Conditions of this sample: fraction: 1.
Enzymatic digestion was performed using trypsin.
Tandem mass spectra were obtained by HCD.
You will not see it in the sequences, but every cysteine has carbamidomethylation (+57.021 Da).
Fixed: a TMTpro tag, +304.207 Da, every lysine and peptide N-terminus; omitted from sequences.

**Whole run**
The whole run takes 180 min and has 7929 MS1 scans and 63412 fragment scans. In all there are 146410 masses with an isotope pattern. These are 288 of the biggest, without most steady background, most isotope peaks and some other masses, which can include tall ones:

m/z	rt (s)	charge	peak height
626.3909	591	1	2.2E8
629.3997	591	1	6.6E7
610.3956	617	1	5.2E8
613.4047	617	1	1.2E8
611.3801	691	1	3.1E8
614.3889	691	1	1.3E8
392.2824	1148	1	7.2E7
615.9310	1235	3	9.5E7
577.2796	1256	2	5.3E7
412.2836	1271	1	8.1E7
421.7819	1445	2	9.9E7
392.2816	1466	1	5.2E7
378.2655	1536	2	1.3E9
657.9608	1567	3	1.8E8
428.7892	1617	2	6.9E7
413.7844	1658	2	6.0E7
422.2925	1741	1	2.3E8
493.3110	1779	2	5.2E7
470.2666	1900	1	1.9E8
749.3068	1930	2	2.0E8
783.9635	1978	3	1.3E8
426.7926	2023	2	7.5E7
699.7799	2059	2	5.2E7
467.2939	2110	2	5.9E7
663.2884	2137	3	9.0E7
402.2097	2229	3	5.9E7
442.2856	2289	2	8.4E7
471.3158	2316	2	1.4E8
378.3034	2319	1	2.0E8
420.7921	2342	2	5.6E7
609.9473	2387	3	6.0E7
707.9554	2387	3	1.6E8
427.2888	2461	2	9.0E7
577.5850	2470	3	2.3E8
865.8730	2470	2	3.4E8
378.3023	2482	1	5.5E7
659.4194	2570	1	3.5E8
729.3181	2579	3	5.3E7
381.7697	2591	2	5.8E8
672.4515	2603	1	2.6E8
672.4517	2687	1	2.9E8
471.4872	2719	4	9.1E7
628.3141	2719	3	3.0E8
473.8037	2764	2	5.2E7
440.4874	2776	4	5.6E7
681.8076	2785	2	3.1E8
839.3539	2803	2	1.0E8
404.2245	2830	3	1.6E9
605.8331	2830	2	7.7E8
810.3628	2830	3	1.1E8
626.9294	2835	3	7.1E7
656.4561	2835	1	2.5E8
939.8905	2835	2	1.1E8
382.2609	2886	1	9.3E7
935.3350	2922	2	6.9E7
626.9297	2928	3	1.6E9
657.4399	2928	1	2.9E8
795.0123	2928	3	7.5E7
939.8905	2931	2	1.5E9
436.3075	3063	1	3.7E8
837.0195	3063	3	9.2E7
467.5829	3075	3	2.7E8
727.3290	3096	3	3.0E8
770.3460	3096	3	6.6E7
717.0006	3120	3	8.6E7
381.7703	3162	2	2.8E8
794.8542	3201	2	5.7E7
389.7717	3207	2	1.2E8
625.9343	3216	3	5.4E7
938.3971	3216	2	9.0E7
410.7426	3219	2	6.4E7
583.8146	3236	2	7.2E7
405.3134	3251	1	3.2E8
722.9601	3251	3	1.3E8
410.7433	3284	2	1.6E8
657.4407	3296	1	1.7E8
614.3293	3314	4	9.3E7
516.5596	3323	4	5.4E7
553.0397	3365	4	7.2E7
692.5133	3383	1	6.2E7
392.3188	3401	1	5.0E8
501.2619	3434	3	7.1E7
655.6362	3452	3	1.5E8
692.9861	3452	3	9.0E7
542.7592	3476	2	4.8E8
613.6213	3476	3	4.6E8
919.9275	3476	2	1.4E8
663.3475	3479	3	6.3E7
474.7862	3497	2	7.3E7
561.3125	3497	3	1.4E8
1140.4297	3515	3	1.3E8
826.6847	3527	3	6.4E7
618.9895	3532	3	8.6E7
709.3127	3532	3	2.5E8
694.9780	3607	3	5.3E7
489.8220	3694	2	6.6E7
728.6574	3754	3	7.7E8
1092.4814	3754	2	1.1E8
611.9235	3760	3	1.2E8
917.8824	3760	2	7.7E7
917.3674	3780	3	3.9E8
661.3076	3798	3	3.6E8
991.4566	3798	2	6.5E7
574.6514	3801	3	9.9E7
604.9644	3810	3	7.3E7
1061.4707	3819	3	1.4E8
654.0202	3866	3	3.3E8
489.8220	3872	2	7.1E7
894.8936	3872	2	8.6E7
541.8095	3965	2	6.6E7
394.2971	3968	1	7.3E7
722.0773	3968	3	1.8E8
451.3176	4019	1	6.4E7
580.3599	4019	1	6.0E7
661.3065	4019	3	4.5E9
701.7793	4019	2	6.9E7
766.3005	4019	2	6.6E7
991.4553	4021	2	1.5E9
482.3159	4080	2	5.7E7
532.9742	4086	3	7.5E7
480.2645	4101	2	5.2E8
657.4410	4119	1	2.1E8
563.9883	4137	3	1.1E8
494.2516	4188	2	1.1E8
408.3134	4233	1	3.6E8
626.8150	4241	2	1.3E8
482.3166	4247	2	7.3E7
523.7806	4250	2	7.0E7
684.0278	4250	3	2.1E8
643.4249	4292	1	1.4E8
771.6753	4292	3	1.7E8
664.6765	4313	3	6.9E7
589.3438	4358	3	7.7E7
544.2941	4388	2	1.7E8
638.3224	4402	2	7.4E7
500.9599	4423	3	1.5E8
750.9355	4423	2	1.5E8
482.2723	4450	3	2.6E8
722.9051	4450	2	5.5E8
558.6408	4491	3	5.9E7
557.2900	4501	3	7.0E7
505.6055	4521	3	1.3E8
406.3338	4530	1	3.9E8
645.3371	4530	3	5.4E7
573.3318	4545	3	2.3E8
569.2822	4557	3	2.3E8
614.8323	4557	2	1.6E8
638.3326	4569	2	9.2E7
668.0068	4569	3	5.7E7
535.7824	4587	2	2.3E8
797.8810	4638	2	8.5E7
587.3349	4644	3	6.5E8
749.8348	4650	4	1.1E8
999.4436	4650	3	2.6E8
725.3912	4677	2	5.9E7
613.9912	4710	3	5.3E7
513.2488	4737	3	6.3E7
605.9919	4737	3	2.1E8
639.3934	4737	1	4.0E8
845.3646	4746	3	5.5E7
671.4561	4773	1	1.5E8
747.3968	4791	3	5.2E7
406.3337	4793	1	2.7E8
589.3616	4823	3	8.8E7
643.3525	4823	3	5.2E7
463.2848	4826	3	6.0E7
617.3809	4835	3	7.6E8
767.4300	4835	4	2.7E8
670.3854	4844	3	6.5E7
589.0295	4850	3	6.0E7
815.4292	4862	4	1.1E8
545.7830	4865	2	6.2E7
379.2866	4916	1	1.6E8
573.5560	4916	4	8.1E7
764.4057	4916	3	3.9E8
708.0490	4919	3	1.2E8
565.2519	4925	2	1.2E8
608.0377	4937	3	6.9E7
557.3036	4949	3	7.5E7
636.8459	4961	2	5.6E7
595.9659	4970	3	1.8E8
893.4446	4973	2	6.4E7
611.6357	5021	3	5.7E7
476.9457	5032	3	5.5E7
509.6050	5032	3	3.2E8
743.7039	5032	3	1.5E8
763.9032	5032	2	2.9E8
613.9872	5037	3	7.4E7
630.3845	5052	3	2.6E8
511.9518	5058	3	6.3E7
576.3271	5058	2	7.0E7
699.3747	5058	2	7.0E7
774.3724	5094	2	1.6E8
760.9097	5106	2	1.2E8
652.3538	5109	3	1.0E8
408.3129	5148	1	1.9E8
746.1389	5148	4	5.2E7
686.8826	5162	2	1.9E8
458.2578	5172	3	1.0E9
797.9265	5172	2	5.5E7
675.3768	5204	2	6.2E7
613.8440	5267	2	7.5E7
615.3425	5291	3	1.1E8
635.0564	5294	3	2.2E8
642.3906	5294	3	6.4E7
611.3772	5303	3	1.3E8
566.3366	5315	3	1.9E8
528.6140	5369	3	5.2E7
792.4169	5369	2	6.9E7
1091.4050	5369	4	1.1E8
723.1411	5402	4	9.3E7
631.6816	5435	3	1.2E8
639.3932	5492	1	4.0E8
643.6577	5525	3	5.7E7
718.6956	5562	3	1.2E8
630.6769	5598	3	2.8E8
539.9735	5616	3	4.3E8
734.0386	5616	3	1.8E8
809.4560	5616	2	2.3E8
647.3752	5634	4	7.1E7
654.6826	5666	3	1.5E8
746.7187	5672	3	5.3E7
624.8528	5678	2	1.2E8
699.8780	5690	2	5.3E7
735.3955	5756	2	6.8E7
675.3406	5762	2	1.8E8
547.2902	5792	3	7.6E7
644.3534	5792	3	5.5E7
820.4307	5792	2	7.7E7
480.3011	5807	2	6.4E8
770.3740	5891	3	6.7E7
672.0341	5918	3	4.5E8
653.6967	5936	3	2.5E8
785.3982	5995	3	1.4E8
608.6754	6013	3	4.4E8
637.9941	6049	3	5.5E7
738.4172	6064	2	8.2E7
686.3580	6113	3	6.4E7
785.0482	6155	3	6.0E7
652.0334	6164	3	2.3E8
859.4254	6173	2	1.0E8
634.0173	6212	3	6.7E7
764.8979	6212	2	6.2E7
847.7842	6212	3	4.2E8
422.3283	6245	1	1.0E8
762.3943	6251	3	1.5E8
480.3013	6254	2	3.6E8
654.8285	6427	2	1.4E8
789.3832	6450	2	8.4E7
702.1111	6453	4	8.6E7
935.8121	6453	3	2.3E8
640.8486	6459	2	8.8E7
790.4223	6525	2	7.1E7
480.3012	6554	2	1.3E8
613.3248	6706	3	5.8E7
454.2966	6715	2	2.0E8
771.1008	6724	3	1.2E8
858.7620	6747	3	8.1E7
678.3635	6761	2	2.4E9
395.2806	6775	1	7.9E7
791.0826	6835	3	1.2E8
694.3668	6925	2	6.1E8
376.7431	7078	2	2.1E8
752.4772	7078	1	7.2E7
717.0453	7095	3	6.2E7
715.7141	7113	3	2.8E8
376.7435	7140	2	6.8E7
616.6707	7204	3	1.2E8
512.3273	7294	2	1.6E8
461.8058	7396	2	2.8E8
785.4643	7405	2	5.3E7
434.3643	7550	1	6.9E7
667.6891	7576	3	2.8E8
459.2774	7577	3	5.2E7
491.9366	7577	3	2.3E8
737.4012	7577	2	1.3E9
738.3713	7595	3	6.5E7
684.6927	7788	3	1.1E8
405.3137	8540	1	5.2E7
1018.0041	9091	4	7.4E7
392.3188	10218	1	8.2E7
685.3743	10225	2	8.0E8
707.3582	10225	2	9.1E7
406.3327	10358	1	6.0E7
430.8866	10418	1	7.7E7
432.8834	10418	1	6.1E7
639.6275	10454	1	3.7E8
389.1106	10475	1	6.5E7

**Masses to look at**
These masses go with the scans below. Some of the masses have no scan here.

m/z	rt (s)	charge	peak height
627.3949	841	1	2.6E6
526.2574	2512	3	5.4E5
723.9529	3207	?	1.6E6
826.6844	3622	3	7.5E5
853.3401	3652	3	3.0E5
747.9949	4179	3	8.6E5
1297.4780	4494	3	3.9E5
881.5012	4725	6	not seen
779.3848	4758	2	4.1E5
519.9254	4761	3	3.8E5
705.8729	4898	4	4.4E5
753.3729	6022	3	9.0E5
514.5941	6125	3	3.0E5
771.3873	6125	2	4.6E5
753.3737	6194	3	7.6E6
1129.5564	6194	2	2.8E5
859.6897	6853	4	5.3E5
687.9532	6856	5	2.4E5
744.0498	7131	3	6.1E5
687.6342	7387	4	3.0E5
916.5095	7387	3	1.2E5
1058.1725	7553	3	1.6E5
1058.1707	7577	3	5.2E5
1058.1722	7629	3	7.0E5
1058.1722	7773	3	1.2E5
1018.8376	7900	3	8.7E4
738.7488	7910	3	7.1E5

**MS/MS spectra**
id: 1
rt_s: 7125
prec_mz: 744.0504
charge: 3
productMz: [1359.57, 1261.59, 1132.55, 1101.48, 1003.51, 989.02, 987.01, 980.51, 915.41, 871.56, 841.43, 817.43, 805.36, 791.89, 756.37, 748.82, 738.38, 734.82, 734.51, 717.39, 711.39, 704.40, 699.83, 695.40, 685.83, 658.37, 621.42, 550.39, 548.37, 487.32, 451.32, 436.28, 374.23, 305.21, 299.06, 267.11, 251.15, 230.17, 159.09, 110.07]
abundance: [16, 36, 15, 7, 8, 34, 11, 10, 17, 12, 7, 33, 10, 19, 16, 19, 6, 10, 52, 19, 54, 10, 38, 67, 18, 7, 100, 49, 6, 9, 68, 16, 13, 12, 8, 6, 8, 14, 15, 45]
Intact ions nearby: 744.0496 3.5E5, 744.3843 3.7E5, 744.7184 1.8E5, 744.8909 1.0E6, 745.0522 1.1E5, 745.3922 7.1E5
Likeliest peptide: S[+79.9663]LTNDWEEHLAVK
Probability: 98%
Other possibilities: none found
Matched peaks: imm. H 110.07; imm. W 159.09; internal HL 251.15; internal EH 267.11; intact tag 305.21; y5++ 436.28; y1 451.32; b2-H3PO4 487.32; y2 550.39; y3 621.42; y8++ 658.37; b9-H3PO4++ 699.83; parent-H3PO4+++ 711.39; y4 734.51; b9++ 748.82; b10-H3PO4++ 756.37; b11-H3PO4++ 791.89; b10++ 805.36; b5-H3PO4 817.43; b12-H3PO4++ 841.43; y5 871.56; b5 915.41; b6-H3PO4 1003.51; b6 1101.48; b7-H3PO4 1132.55; b8-H3PO4 1261.59; b8 1359.57

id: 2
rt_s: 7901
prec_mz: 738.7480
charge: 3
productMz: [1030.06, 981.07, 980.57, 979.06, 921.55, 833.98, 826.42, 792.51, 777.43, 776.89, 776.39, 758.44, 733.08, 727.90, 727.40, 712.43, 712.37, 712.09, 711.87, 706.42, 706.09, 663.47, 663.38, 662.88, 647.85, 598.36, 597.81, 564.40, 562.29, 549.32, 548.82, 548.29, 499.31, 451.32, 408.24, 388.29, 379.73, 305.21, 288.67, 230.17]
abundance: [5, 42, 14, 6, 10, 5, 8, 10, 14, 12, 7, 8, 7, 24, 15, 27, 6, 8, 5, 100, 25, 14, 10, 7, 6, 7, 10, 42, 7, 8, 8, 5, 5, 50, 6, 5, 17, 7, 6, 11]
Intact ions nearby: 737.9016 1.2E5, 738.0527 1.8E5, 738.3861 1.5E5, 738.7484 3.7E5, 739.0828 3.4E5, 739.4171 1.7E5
Likeliest peptide: DRLS[+79.9663]GPLAVEEVLK
Probability: 98%
Other possibilities: none found
Matched peaks: b2++ 288.67; intact tag 305.21; b4-H3PO4++ 379.73; b5-H3PO4++ 408.24; y1 451.32; b8-H3PO4++ 548.82; b8-H3PO4++ isotope 549.32; b7++ 562.29; y2 564.40; b8++ 597.81; b9-H3PO4++ 598.36; b10-H3PO4++ 662.88; b10-H3PO4++ isotope 663.38; y3 663.47; parent-H3PO4+++ 706.09; b10++ 711.87; b10++ isotope 712.37; b11-H3PO4++ 727.40; b11-H3PO4++ isotope 727.90; b4-H3PO4 758.44; b11++ 776.39; b11++ isotope 776.89; y4 792.51; y5 921.55

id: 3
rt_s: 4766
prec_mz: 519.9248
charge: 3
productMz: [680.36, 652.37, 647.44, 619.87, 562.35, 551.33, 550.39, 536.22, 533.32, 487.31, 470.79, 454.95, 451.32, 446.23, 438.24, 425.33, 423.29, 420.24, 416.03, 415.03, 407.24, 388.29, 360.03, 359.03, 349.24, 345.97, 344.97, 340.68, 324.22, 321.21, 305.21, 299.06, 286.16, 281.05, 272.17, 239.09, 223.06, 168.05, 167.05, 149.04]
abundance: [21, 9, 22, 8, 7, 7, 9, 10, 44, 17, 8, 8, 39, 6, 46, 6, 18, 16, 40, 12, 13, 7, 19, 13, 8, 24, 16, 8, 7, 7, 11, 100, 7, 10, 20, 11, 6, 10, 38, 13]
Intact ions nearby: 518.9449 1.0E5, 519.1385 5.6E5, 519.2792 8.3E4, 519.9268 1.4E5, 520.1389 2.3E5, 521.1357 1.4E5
Likeliest peptide: DLM[+15.9949]QTLPS[+79.9663]PR
Probability: 95%
Other possibilities: none found
Matched peaks: y2 272.17; intact tag 305.21; b1 420.24; y4-H3PO4 438.24; b2 533.32; y4 536.22; y5-H3PO4 551.33; b3 680.36

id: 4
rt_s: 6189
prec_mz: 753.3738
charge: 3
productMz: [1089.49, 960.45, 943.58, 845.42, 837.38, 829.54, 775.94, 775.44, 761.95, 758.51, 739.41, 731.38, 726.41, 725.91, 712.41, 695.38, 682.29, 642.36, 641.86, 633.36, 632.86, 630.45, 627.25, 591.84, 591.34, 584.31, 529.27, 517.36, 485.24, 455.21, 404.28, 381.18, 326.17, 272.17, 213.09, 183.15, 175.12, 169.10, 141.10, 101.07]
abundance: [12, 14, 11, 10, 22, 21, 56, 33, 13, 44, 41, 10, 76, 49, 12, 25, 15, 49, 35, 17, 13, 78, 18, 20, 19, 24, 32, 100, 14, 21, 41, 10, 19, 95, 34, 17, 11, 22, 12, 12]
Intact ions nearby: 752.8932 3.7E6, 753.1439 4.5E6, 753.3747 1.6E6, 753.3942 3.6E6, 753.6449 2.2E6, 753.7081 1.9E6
Likeliest peptide: VLIQANQEDNFGTAT[+79.9663]PR
Probability: 90%
Other possibilities: VLIQANQEDNFGT[+79.9663]ATPR, probability 5%
The site of the modification is ambiguous.
Matched peaks (top candidate): imm. Q 101.07; y1 175.12; y2 272.17; b1 404.28; b2 517.36; y6-H3PO4 584.31; b3 630.45; y6 682.29; y7-H3PO4 731.38; b4 758.51; b5 829.54; y8-H3PO4 845.42; b6 943.58; y9-H3PO4 960.45; y10-H3PO4 1089.49

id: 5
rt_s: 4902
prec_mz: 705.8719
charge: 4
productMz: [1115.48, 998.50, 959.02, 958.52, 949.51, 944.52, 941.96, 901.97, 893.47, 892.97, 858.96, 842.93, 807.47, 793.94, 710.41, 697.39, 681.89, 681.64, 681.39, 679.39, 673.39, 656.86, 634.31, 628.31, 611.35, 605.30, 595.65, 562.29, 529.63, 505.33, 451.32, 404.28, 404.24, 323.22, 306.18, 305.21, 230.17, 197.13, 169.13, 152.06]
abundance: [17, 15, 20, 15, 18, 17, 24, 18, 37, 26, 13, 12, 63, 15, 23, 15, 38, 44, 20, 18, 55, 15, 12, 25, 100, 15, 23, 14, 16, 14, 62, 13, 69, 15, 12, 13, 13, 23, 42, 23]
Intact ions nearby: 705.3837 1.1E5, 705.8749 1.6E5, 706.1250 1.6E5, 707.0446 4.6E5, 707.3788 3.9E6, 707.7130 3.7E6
Likeliest peptide: KPRPS[+79.9663]EADDESLPVCK
Probability: 75%
Other possibilities: none found
Matched peaks: internal PV-CO 169.13; internal PV 197.13; intact tag 305.21; y2++ 306.18; y4++ 404.24; y1 451.32; b9+++ 562.29; b10+++ 605.30; y2 611.35; b11+++ 634.31; y3 710.41; b9-H3PO4++ 793.94; y4 807.47; b9++ 842.93; b11-H3PO4++ 901.97; b11-H2O++ 941.96; b12-H3PO4++ 958.52; b12-H3PO4++ isotope 959.02; b12-H2O++ 998.50

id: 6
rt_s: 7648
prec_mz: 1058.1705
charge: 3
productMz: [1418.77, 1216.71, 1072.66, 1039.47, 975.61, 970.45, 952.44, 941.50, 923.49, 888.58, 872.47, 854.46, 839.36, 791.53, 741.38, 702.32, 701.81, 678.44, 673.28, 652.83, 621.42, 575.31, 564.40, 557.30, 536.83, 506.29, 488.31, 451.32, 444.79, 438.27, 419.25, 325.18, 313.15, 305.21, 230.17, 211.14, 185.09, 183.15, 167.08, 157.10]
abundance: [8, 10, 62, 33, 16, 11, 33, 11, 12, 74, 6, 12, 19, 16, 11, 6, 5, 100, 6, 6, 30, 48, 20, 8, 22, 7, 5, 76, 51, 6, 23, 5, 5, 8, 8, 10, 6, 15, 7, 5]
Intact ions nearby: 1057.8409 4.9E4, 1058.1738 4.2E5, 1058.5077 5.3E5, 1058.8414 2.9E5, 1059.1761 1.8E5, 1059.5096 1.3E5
Likeliest peptide: NSS[+79.9663]PSIS[+79.9663]PNTSFASDGSPSPLGGIK
Probability: 85%
Other possibilities: NSS[+79.9663]PSISPNTS[+79.9663]FASDGSPSPLGGIK, probability 5%
The site of the modification is ambiguous.
Matched peaks (top candidate): internal PS-CO 157.10; internal PS-H2O 167.08; internal PL-CO 183.15; internal PS 185.09; internal PL 211.14; intact tag 305.21; internal PNT 313.15; internal PLGG 325.18; b1 419.25; internal PLGGI 438.27; y6++ 444.79; y1 451.32; y7++ 488.31; b2 506.29; y8++ 536.83; y2 564.40; b3-H3PO4 575.31; y3 621.42; b3 673.28; y4 678.44; y5 791.53; b5-H2O 839.36; b6-H3PO4 872.47; y6 888.58; b6-H2O 952.44; b6 970.45; y7 975.61; b7-H3PO4 1039.47; y8 1072.66; y10 1216.71; y12 1418.77

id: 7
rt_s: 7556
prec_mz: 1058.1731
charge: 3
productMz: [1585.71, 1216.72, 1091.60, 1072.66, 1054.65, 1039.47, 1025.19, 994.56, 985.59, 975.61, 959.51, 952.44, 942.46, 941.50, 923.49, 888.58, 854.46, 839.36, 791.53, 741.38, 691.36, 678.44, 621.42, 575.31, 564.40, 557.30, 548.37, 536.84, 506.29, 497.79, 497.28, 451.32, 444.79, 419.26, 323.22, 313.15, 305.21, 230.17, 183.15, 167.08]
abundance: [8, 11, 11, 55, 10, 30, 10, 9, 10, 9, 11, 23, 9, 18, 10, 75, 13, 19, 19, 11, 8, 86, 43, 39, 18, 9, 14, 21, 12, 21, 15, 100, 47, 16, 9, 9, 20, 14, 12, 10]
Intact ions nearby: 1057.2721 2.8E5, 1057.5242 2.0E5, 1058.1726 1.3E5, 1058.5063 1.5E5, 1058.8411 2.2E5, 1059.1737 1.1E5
Likeliest peptide: NSS[+79.9663]PS[+79.9663]ISPNTSFASDGSPSPLGGIK
Probability: 30%
Other possibilities: NSS[+79.9663]PSISPNTS[+79.9663]FASDGSPSPLGGIK, probability 25%; NSS[+79.9663]PSIS[+79.9663]PNTSFASDGSPSPLGGIK, probability 20%; NSS[+79.9663]PSISPNT[+79.9663]SFASDGSPSPLGGIK, probability 10%
The site of the modification is ambiguous.
Matched peaks (top candidate): intact tag 305.21; internal PNT 313.15; b1 419.26; y6++ 444.79; y1 451.32; b2 506.29; y8++ 536.84; y2 564.40; b3-H3PO4 575.31; y3 621.42; y4 678.44; y5 791.53; b5-H3PO4 839.36; y6 888.58; b6-H3PO4 952.44; y7 975.61; b7-H3PO4 1039.47; y8-H2O 1054.65; y8 1072.66; y10 1216.72; b12-H3PO4 1585.71

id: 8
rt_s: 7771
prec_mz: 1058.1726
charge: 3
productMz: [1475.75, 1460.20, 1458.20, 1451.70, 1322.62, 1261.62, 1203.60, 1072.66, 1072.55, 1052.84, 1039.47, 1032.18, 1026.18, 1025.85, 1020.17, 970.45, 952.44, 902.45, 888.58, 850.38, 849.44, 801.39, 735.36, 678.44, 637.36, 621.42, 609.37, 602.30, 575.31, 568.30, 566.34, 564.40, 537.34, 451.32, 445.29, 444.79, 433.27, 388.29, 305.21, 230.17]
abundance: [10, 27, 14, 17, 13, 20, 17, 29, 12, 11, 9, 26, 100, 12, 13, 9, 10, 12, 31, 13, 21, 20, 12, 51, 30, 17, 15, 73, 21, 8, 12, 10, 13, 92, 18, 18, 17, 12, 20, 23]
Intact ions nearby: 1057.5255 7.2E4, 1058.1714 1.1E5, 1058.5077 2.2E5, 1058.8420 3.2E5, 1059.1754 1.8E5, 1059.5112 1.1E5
Likeliest peptide: NSS[+79.9663]PSIS[+79.9663]PNTSFASDGSPSPLGGIK
Probability: 40%
Other possibilities: NSS[+79.9663]PSISPNTSFASDGS[+79.9663]PSPLGGIK, probability 15%; NS[+79.9663]SPSIS[+79.9663]PNTSFASDGSPSPLGGIK, probability 10%
The site of the modification is ambiguous.
Matched peaks (top candidate): intact tag 305.21; y6++ 444.79; y6++ isotope 445.29; y1 451.32; y2 564.40; b3-H3PO4 575.31; y3 621.42; y4 678.44; y6 888.58; b6-H2O 952.44; b6 970.45; b7-H3PO4 1039.47; y8 1072.66

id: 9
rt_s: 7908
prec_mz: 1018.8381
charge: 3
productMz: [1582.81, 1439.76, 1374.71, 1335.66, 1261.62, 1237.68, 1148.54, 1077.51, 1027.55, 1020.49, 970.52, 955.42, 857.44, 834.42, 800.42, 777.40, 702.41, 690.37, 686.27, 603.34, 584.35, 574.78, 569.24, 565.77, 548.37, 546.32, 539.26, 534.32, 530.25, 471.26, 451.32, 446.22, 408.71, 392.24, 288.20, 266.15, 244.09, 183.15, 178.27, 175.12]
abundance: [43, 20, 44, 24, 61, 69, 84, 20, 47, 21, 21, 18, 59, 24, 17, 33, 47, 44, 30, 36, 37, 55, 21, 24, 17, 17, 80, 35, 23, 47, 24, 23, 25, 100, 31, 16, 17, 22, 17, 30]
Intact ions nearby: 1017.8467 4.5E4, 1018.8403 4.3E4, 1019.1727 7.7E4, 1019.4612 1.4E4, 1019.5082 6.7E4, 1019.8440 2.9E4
Likeliest peptide: SPGGSSGGEGALIGSGGSPLGLGTDIGGS[+79.9663]IR
Probability: 98%
Other possibilities: none found
Matched peaks: y1 175.12; internal GGE 244.09; y2 288.20; b1 392.24; y5-H3PO4 471.26; b3 546.32; y5 569.24; y6-H3PO4 584.35; b4 603.34; b5 690.37; b6 777.40; y8-H3PO4 800.42; b7 834.42; y9-H3PO4 857.44; y9 955.42; y10-H3PO4 970.52; b9 1020.49; y11-H3PO4 1027.55; b10 1077.51; b11 1148.54; y13-H3PO4 1237.68; b12 1261.62; y13 1335.66; b13 1374.71; y18-H3PO4 1582.81

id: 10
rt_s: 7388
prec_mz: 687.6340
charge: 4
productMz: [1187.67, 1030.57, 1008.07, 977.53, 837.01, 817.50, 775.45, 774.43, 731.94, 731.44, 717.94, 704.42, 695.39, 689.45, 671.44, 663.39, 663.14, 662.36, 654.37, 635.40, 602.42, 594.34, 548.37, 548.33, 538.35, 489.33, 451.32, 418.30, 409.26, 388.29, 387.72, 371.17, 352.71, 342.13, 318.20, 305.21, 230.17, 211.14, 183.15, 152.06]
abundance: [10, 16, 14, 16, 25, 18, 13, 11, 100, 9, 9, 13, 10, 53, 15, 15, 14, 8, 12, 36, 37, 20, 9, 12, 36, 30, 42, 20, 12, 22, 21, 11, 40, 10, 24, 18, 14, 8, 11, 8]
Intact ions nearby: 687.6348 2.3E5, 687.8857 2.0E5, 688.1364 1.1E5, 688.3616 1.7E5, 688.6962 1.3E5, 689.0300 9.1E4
Likeliest peptide: LALSPEDKPICLS[+79.9663]PSK
Probability: 99%
Other possibilities: none found
Matched peaks: internal PI-CO 183.15; internal PI 211.14; intact tag 305.21; y3++ 318.20; internal PED 342.13; y4-H3PO4++ 352.71; internal PIC 371.17; y5-H3PO4++ 409.26; b1 418.30; y1 451.32; b2 489.33; y2 538.35; internal DK 548.33; y8-H3PO4++ 594.34; b3 602.42; y3 635.40; parent-H3PO4++++ 663.14; parent-H3PO4++++ isotope 663.39; b4-H2O 671.44; b4 689.45; y4-H3PO4 704.42; b8++ 731.94; internal PEDK 774.43; y5-H3PO4 817.50; b10++ 837.01; y6-H3PO4 977.53; b13-H3PO4++ 1008.07; b7 1030.57; y8-H3PO4 1187.67

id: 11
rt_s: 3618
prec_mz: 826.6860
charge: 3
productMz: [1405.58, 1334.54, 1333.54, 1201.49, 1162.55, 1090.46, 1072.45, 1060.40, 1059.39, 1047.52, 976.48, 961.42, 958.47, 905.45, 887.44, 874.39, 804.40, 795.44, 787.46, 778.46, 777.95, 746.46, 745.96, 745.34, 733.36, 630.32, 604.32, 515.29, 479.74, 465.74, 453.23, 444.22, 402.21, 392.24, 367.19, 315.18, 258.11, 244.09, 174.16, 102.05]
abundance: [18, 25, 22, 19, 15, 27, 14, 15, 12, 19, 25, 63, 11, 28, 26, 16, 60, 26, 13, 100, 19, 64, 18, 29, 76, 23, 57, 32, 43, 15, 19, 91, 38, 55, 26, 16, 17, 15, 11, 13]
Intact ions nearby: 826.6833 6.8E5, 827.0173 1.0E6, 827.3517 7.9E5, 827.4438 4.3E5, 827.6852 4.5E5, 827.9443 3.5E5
Likeliest peptide: SPDEATAADQESEDDLSAS[+79.9663]R
Probability: 90%
Other possibilities: SPDEATAADQESEDDLS[+79.9663]ASR, probability 5%
The site of the modification is ambiguous.
Matched peaks (top candidate): imm. E 102.05; internal DQ 244.09; internal QE 258.11; y3-H3PO4 315.18; b1 392.24; y4-H3PO4 402.21; y5-H3PO4 515.29; b3 604.32; y6-H3PO4 630.32; b4 733.36; y7-H3PO4 745.34; b5 804.40; y8-H3PO4 874.39; b6-H2O 887.44; b6 905.45; b7-H2O 958.47; y9-H3PO4 961.42; b7 976.48; b8 1047.52; y9 1059.39; y9 isotope 1060.40; y10-H3PO4 1090.46; b9 1162.55; y12-H3PO4 1333.54; y12-H3PO4 isotope 1334.54

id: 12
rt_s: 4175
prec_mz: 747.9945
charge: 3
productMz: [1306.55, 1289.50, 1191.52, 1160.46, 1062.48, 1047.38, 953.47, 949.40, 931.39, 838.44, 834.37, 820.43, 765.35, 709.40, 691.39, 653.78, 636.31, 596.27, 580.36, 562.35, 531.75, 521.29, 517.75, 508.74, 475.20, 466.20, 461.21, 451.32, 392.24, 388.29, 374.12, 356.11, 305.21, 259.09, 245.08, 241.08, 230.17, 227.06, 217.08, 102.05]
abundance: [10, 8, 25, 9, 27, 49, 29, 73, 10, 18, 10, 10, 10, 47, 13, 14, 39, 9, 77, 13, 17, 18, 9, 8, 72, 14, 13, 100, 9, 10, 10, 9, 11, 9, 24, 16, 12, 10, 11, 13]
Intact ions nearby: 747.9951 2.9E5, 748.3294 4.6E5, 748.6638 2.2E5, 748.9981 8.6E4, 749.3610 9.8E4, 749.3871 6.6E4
Likeliest peptide: SEDES[+79.9663]DLEDEEEK
Probability: 99%
Other possibilities: none found
Matched peaks: imm. E 102.05; internal ED-CO 217.08; internal ED-H2O 227.06; internal EE-H2O 241.08; internal ED 245.08; internal EE 259.09; intact tag 305.21; internal EDE-H2O 356.11; internal EDE 374.12; b1 392.24; y1 451.32; b2 521.29; y2-H2O 562.35; y2 580.36; b3 636.31; y3-H2O 691.39; y3 709.40; b4 765.35; y4-H2O 820.43; b5-H3PO4 834.37; y4 838.44; b6-H3PO4 949.40; y5 953.47; b6 1047.38; b7-H3PO4 1062.48; b7 1160.46; b8-H3PO4 1191.52; b8 1289.50; b9-H3PO4 1306.55

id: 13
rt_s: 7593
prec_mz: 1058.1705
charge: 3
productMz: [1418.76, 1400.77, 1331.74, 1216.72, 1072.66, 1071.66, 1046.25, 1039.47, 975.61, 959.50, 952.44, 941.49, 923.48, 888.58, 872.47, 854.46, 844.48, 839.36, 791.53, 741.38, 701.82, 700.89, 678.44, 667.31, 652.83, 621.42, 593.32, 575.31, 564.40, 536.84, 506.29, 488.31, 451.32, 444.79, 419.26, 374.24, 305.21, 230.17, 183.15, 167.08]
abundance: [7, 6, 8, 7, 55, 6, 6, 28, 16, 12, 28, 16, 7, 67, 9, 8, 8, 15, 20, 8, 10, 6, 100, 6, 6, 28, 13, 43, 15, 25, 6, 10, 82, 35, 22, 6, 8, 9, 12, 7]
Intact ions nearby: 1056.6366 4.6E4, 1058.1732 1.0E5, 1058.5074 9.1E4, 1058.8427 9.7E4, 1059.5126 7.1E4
Likeliest peptide: NSS[+79.9663]PSISPNTSFAS[+79.9663]DGSPSPLGGIK
Probability: 35%
Other possibilities: NSS[+79.9663]PSISPNTS[+79.9663]FASDGSPSPLGGIK, probability 25%; NSS[+79.9663]PSISPNT[+79.9663]SFASDGSPSPLGGIK, probability 10%; NSS[+79.9663]PSIS[+79.9663]PNTSFASDGSPSPLGGIK, probability 10%
The site of the modification is ambiguous.
Matched peaks (top candidate): intact tag 305.21; b1 419.26; y6++ 444.79; y1 451.32; y7++ 488.31; b2 506.29; y8++ 536.84; y2 564.40; b3-H3PO4 575.31; y3 621.42; y4 678.44; y12-H3PO4++ 700.89; y5 791.53; b5-H2O 839.36; b6-H3PO4 872.47; y6 888.58; b6-H2O 952.44; b7-H3PO4 959.50; y7 975.61; b7-H2O 1039.47; y8 1072.66; y10 1216.72; y11 1331.74; y12-H3PO4 1400.77

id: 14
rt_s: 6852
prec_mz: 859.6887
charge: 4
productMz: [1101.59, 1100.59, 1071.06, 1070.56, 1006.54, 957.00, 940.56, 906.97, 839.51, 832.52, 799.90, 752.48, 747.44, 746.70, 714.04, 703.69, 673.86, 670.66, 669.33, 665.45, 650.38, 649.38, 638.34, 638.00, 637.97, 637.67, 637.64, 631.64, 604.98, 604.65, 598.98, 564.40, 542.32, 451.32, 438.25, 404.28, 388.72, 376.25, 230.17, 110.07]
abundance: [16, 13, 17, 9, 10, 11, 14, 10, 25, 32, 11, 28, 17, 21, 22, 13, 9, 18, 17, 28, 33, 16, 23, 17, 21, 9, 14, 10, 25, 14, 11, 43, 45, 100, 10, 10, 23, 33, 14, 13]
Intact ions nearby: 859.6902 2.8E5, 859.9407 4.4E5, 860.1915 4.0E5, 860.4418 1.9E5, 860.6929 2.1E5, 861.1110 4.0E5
Likeliest peptide: APS[+79.9663]PHVVQENLHSEVVEVCTSSTLK
Probability: 90%
Other possibilities: none found
Matched peaks: imm. H 110.07; b1 376.25; b5-H3PO4++ 388.72; b6-H3PO4++ 438.25; y1 451.32; b3-H3PO4 542.32; y2 564.40; y3 665.45; y4 752.48; y5 839.51; y6 940.56; y7 1100.59; y7 isotope 1101.59

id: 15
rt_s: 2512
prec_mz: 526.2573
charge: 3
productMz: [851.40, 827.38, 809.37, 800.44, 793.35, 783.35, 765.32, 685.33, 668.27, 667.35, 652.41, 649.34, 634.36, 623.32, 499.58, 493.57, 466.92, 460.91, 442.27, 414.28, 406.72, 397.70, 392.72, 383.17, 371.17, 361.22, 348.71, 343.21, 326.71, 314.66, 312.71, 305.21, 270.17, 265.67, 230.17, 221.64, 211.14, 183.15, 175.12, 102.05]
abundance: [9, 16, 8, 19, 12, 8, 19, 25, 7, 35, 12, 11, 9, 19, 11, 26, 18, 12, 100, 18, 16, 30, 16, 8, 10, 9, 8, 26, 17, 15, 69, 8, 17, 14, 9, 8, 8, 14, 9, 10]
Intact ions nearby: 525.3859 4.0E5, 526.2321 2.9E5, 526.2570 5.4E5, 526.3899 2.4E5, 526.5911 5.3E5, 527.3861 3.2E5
Likeliest peptide: HPLCPGTS[+79.9663]PAR
Probability: 90%
Other possibilities: HPLCPGT[+79.9663]SPAR, probability 5%
The site of the modification is ambiguous.
Matched peaks (top candidate): y1 175.12; internal PL-CO 183.15; internal PL 211.14; b1++ 221.64; b2++ 270.17; intact tag 305.21; b3++ 326.71; y3 343.21; internal PLC 371.17; y7++ 383.17; b4++ 406.72; a1 414.28; b1 442.27; b3 652.41; y7-H3PO4 667.35; y6 668.27; y7 765.32; y8-H3PO4 827.38

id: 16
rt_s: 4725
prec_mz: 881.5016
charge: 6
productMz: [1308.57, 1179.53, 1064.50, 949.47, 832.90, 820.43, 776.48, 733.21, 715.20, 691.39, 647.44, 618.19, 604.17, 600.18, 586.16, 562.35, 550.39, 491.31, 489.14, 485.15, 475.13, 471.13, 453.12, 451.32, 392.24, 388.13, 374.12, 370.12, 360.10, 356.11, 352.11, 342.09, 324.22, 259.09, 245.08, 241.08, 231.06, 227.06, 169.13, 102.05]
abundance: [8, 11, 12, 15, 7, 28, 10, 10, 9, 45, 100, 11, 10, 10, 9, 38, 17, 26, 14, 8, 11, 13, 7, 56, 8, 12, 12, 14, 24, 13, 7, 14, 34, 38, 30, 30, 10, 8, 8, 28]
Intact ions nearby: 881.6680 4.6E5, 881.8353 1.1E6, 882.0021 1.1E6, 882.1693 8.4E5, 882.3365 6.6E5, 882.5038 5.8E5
Likeliest peptide: SLGEVNFTATAEALQSPELCGNKLTEVPALVHKDTVVK picked at isotope +1
Probability: 50%
Other possibilities: SLGEVN[+0.9840]FTATAEALQSPELCGNKLTEVPALVHKDTVVK, probability 5%
A deamidated peptide is hard to tell from a heavier isotope of the unmodified one.
Matched peaks (top candidate): imm. E 102.05; b1 392.24; y1 451.32; y2 550.39; b3 562.35; internal KLT 647.44; b4 691.39; internal KLTE 776.48

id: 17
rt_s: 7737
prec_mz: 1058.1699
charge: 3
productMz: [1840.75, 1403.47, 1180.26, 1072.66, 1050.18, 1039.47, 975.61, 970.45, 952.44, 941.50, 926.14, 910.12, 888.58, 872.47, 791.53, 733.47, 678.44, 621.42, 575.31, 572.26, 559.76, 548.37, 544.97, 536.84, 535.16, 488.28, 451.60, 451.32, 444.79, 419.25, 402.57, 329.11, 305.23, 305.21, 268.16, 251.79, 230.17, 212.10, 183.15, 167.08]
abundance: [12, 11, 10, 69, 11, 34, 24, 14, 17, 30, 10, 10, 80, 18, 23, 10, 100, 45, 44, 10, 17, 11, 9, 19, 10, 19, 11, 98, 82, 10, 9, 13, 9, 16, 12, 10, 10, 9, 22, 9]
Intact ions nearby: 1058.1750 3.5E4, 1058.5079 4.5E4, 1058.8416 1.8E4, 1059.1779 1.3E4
Likeliest peptide: NSS[+79.9663]PSIS[+79.9663]PNTSFASDGSPSPLGGIK
Probability: 30%
Other possibilities: NS[+79.9663]SPSIS[+79.9663]PNTSFASDGSPSPLGGIK, probability 20%; NSS[+79.9663]PSISPNTSFASDGS[+79.9663]PSPLGGIK, probability 10%; NS[+79.9663]SPSISPNTSFASDGS[+79.9663]PSPLGGIK, probability 5%
The site of the modification is ambiguous.
Matched peaks (top candidate): internal PN 212.10; internal PLG 268.16; intact tag 305.21; b1 419.25; y6++ 444.79; y1 451.32; b2-H2O 488.28; y8++ 536.84; b3-H3PO4 575.31; y3 621.42; y4 678.44; y5 791.53; b6-H3PO4 872.47; y6 888.58; b6-H2O 952.44; b6 970.45; y7 975.61; b7-H3PO4 1039.47; y8 1072.66

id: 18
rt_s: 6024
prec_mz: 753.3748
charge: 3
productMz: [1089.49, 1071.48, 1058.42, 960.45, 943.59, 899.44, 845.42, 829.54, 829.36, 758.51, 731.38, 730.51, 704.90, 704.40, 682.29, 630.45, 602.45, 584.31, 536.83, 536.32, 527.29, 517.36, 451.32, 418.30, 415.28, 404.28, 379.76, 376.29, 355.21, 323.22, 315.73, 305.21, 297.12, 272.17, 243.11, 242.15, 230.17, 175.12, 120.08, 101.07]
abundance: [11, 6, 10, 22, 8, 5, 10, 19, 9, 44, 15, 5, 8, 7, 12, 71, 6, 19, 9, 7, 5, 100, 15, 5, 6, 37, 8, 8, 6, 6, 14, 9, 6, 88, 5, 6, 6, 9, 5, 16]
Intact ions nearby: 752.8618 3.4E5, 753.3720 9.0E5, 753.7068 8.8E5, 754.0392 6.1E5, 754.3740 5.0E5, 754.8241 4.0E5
The same precursor as scan 4, but 3 min earlier. The peaks in common include that scan's b2, b3, b4, b5, b6, y1, y2 and y6.
Likeliest peptide: VLIQANQEDNFGTAT[+79.9663]PR
Probability: 98%
Other possibilities: none found
Matched peaks: imm. Q 101.07; imm. F 120.08; y1 175.12; internal IQ 242.15; internal NQ 243.11; y2 272.17; intact tag 305.21; y3-H3PO4 355.21; a1 376.29; b1 404.28; b2 517.36; y5-H3PO4 527.29; y6-H3PO4 584.31; a3 602.45; b3 630.45; y6 682.29; a4 730.51; y7-H3PO4 731.38; b4 758.51; y7 829.36; b5 829.54; y8-H3PO4 845.42; b6 943.59; y9-H3PO4 960.45; y9 1058.42; y10-H3PO4 1089.49

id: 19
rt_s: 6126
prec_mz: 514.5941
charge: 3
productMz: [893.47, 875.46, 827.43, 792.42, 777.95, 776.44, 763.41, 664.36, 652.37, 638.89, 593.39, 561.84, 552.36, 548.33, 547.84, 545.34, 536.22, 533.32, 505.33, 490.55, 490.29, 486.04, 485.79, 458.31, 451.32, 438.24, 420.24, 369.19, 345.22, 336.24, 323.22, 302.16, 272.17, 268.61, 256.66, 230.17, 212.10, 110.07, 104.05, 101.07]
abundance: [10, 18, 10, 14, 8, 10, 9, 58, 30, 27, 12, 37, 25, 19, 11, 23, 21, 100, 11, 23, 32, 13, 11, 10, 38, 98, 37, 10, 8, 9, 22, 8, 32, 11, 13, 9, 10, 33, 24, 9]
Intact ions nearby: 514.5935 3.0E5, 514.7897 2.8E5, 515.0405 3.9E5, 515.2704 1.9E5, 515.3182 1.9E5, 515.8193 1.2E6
Against scan 3, the neutral mass is about 15.99 Da lighter. Recurring here: scan 3's b1, b2, y2 and y4. Moved by the same mass: scan 3's b3 to 664.36.
Likeliest peptide: DLMQTLPS[+79.9663]PR
Probability: 98%
Other possibilities: none found
Matched peaks: imm. Q 101.07; imm. M 104.05; y4++ 268.61; y2 272.17; b1 420.24; y4-H3PO4 438.24; a2 505.33; b2 533.32; y4 536.22; y6-H3PO4 652.37; b3 664.36; b4 792.42; b5-H2O 875.46; b5 893.47

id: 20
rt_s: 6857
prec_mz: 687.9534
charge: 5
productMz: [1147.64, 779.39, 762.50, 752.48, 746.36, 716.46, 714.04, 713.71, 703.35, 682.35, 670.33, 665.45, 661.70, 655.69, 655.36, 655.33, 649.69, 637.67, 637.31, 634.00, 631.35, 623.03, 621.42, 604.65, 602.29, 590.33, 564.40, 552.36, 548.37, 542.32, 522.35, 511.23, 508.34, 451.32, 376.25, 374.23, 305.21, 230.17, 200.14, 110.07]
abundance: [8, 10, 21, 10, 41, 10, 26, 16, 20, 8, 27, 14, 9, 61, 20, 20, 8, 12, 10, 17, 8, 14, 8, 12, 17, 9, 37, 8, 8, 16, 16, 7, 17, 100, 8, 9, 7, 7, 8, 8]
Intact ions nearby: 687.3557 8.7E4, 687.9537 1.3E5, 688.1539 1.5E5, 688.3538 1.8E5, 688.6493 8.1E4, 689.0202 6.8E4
The same neutral mass as scan 14, at another charge and at about the same time. Recurring here: that scan's b1, y1, y2, y3 and y4.
Likeliest peptide: APS[+79.9663]PHVVQENLHSEVVEVCTSSTLK
Probability: 80%
Other possibilities: none found
Matched peaks: imm. H 110.07; intact tag 305.21; b1 376.25; y1 451.32; b3-H3PO4 542.32; y2 564.40; b14+++ 637.31; y3 665.45; b15+++ 670.33; b16+++ 703.35; b17+++ 746.36; y4 752.48; b18+++ 779.39

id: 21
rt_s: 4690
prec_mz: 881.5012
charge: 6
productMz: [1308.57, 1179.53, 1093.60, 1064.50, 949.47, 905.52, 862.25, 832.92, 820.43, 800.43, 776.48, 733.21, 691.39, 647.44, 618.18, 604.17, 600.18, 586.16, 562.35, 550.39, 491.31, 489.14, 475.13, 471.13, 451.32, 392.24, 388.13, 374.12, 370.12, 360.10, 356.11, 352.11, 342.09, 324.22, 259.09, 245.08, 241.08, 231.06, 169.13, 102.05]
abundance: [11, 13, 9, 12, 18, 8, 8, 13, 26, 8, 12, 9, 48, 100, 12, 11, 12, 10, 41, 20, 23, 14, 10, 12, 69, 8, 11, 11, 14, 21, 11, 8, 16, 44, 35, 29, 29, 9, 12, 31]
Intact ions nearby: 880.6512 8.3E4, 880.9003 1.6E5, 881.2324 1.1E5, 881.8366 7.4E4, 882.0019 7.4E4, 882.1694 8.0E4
Likeliest peptide: SLGEVNFTATAEALQSPELCGNKLTEVPALVHKDTVVK picked at isotope +1
Probability: 50%
Other possibilities: SLGEVN[+0.9840]FTATAEALQSPELCGNKLTEVPALVHKDTVVK, probability 5%
A deamidated peptide is hard to tell from a heavier isotope of the unmodified one.
Matched peaks (top candidate): imm. E 102.05; b1 392.24; y1 451.32; y2 550.39; b3 562.35; internal KLT 647.44; b4 691.39; internal KLTE 776.48

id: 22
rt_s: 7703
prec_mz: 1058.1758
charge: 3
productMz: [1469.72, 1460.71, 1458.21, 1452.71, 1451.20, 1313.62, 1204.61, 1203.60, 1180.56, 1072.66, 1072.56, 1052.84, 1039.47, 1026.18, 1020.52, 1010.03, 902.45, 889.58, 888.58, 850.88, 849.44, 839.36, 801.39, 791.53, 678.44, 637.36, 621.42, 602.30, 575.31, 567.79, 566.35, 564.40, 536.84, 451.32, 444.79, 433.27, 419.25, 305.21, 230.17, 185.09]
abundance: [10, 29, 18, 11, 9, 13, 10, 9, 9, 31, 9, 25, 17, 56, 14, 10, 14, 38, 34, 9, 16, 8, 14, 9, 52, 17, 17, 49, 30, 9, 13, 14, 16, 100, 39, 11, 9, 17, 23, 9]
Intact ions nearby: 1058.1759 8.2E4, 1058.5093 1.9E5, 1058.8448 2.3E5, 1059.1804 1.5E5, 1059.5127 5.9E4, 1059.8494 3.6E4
Likeliest peptide: NSS[+79.9663]PSIS[+79.9663]PNTSFASDGSPSPLGGIK
Probability: 45%
Other possibilities: NSS[+79.9663]PS[+79.9663]ISPNTSFASDGSPSPLGGIK, probability 20%; NS[+79.9663]SPSIS[+79.9663]PNTSFASDGSPSPLGGIK, probability 10%
The site of the modification is ambiguous.
Matched peaks (top candidate): internal PS 185.09; intact tag 305.21; b1 419.25; y6++ 444.79; y1 451.32; y8++ 536.84; y2 564.40; b3-H3PO4 575.31; y3 621.42; y4 678.44; y5 791.53; b5-H2O 839.36; y6 888.58; y6 isotope 889.58; b7-H3PO4 1039.47; y8 1072.66

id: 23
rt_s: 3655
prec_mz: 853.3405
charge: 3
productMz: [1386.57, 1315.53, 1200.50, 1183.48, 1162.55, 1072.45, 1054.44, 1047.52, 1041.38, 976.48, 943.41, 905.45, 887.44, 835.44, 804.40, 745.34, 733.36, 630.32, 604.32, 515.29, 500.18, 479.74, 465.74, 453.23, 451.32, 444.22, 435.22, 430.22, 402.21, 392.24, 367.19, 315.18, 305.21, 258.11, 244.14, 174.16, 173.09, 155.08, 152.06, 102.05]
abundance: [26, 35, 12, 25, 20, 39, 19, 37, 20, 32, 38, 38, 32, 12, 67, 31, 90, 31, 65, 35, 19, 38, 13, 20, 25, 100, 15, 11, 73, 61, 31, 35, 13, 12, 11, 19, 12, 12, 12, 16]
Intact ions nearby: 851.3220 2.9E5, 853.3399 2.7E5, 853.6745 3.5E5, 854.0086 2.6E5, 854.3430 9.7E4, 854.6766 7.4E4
Compared with scan 11, the neutral mass is about 79.96 Da heavier. The peaks in common include that scan's b1, b3, b4, b5, b6, b7, b8 and b9.
Likeliest peptide: SPDEATAADQES[+79.9663]EDDLSAS[+79.9663]R
Probability: 95%
Other possibilities: none found
Matched peaks: imm. E 102.05; internal AT-H2O 155.08; internal AT 173.09; y2-H3PO4 244.14; internal QE 258.11; intact tag 305.21; y3-H3PO4 315.18; b1 392.24; y4-H3PO4 402.21; y4 500.18; y5-H3PO4 515.29; b3 604.32; y6-H3PO4 630.32; b4 733.36; y7-H3PO4 745.34; b5 804.40; b6-H2O 887.44; b6 905.45; b7 976.48; y9-H3PO4 1041.38; b8 1047.52; b9 1162.55

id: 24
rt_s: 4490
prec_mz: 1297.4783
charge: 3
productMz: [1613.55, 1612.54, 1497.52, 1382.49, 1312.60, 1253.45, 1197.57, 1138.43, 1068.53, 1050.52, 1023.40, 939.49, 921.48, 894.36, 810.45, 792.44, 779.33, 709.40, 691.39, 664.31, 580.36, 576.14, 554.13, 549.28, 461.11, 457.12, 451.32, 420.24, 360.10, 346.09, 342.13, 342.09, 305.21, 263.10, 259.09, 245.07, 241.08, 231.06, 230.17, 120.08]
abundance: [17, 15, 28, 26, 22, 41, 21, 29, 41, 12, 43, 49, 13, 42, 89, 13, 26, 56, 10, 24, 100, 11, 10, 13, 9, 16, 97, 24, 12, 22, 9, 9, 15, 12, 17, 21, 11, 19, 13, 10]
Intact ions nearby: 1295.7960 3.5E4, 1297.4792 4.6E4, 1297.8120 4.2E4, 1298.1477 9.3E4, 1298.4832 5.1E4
Likeliest peptide: DEDDDEDDEDDEDDDDDDFDEEETEEK
Probability: 99%
Other possibilities: none found
Matched peaks: imm. F 120.08; internal DD 231.06; internal EE-H2O 241.08; internal ED 245.07; internal EE 259.09; internal DF 263.10; intact tag 305.21; internal EDD-H2O 342.09; internal DDD 346.09; internal EDD 360.10; b1 420.24; y1 451.32; internal DDDD 461.11; b2 549.28; y2 580.36; b3 664.31; y3-H2O 691.39; y3 709.40; b4 779.33; y4-H2O 792.44; y4 810.45; b5 894.36; y5-H2O 921.48; y5 939.49; b6 1023.40; y6-H2O 1050.52; y6 1068.53; b7 1138.43; y7 1197.57; b8 1253.45; y8 1312.60; b9 1382.49; b10 1497.52; b11 1612.54; b11 isotope 1613.55

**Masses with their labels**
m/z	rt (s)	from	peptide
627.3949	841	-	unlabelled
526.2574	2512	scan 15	HPLCPGTS[+79.9663]PAR (site uncertain)
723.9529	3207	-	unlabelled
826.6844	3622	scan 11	SPDEATAADQESEDDLSAS[+79.9663]R (site uncertain)
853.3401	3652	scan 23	SPDEATAADQES[+79.9663]EDDLSAS[+79.9663]R
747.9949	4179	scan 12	SEDES[+79.9663]DLEDEEEK
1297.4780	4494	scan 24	DEDDDEDDEDDEDDDDDDFDEEETEEK
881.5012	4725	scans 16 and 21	SLGEVNFTATAEALQSPELCGNKLTEVPALVHKDTVVK picked at isotope +1 (only a guess)
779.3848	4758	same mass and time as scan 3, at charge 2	DLM[+15.9949]QTLPS[+79.9663]PR
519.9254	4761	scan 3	DLM[+15.9949]QTLPS[+79.9663]PR
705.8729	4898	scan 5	KPRPS[+79.9663]EADDESLPVCK (uncertain)
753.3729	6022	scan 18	VLIQANQEDNFGTAT[+79.9663]PR
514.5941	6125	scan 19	DLMQTLPS[+79.9663]PR
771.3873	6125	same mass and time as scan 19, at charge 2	DLMQTLPS[+79.9663]PR
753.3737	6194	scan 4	VLIQANQEDNFGTAT[+79.9663]PR (site uncertain)
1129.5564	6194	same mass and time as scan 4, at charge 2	VLIQANQEDNFGTAT[+79.9663]PR (site uncertain)
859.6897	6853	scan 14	APS[+79.9663]PHVVQENLHSEVVEVCTSSTLK
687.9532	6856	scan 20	APS[+79.9663]PHVVQENLHSEVVEVCTSSTLK (uncertain)
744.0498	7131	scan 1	S[+79.9663]LTNDWEEHLAVK
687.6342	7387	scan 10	LALSPEDKPICLS[+79.9663]PSK
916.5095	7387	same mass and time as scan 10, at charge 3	LALSPEDKPICLS[+79.9663]PSK
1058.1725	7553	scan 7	NSS[+79.9663]PS[+79.9663]ISPNTSFASDGSPSPLGGIK (site uncertain)
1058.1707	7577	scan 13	NSS[+79.9663]PSISPNTSFAS[+79.9663]DGSPSPLGGIK (site uncertain)
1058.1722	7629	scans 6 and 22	NSS[+79.9663]PSIS[+79.9663]PNTSFASDGSPSPLGGIK (site uncertain)
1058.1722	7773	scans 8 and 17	NSS[+79.9663]PSIS[+79.9663]PNTSFASDGSPSPLGGIK (only a guess)
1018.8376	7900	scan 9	SPGGSSGGEGALIGSGGSPLGLGTDIGGS[+79.9663]IR
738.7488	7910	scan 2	DRLS[+79.9663]GPLAVEEVLK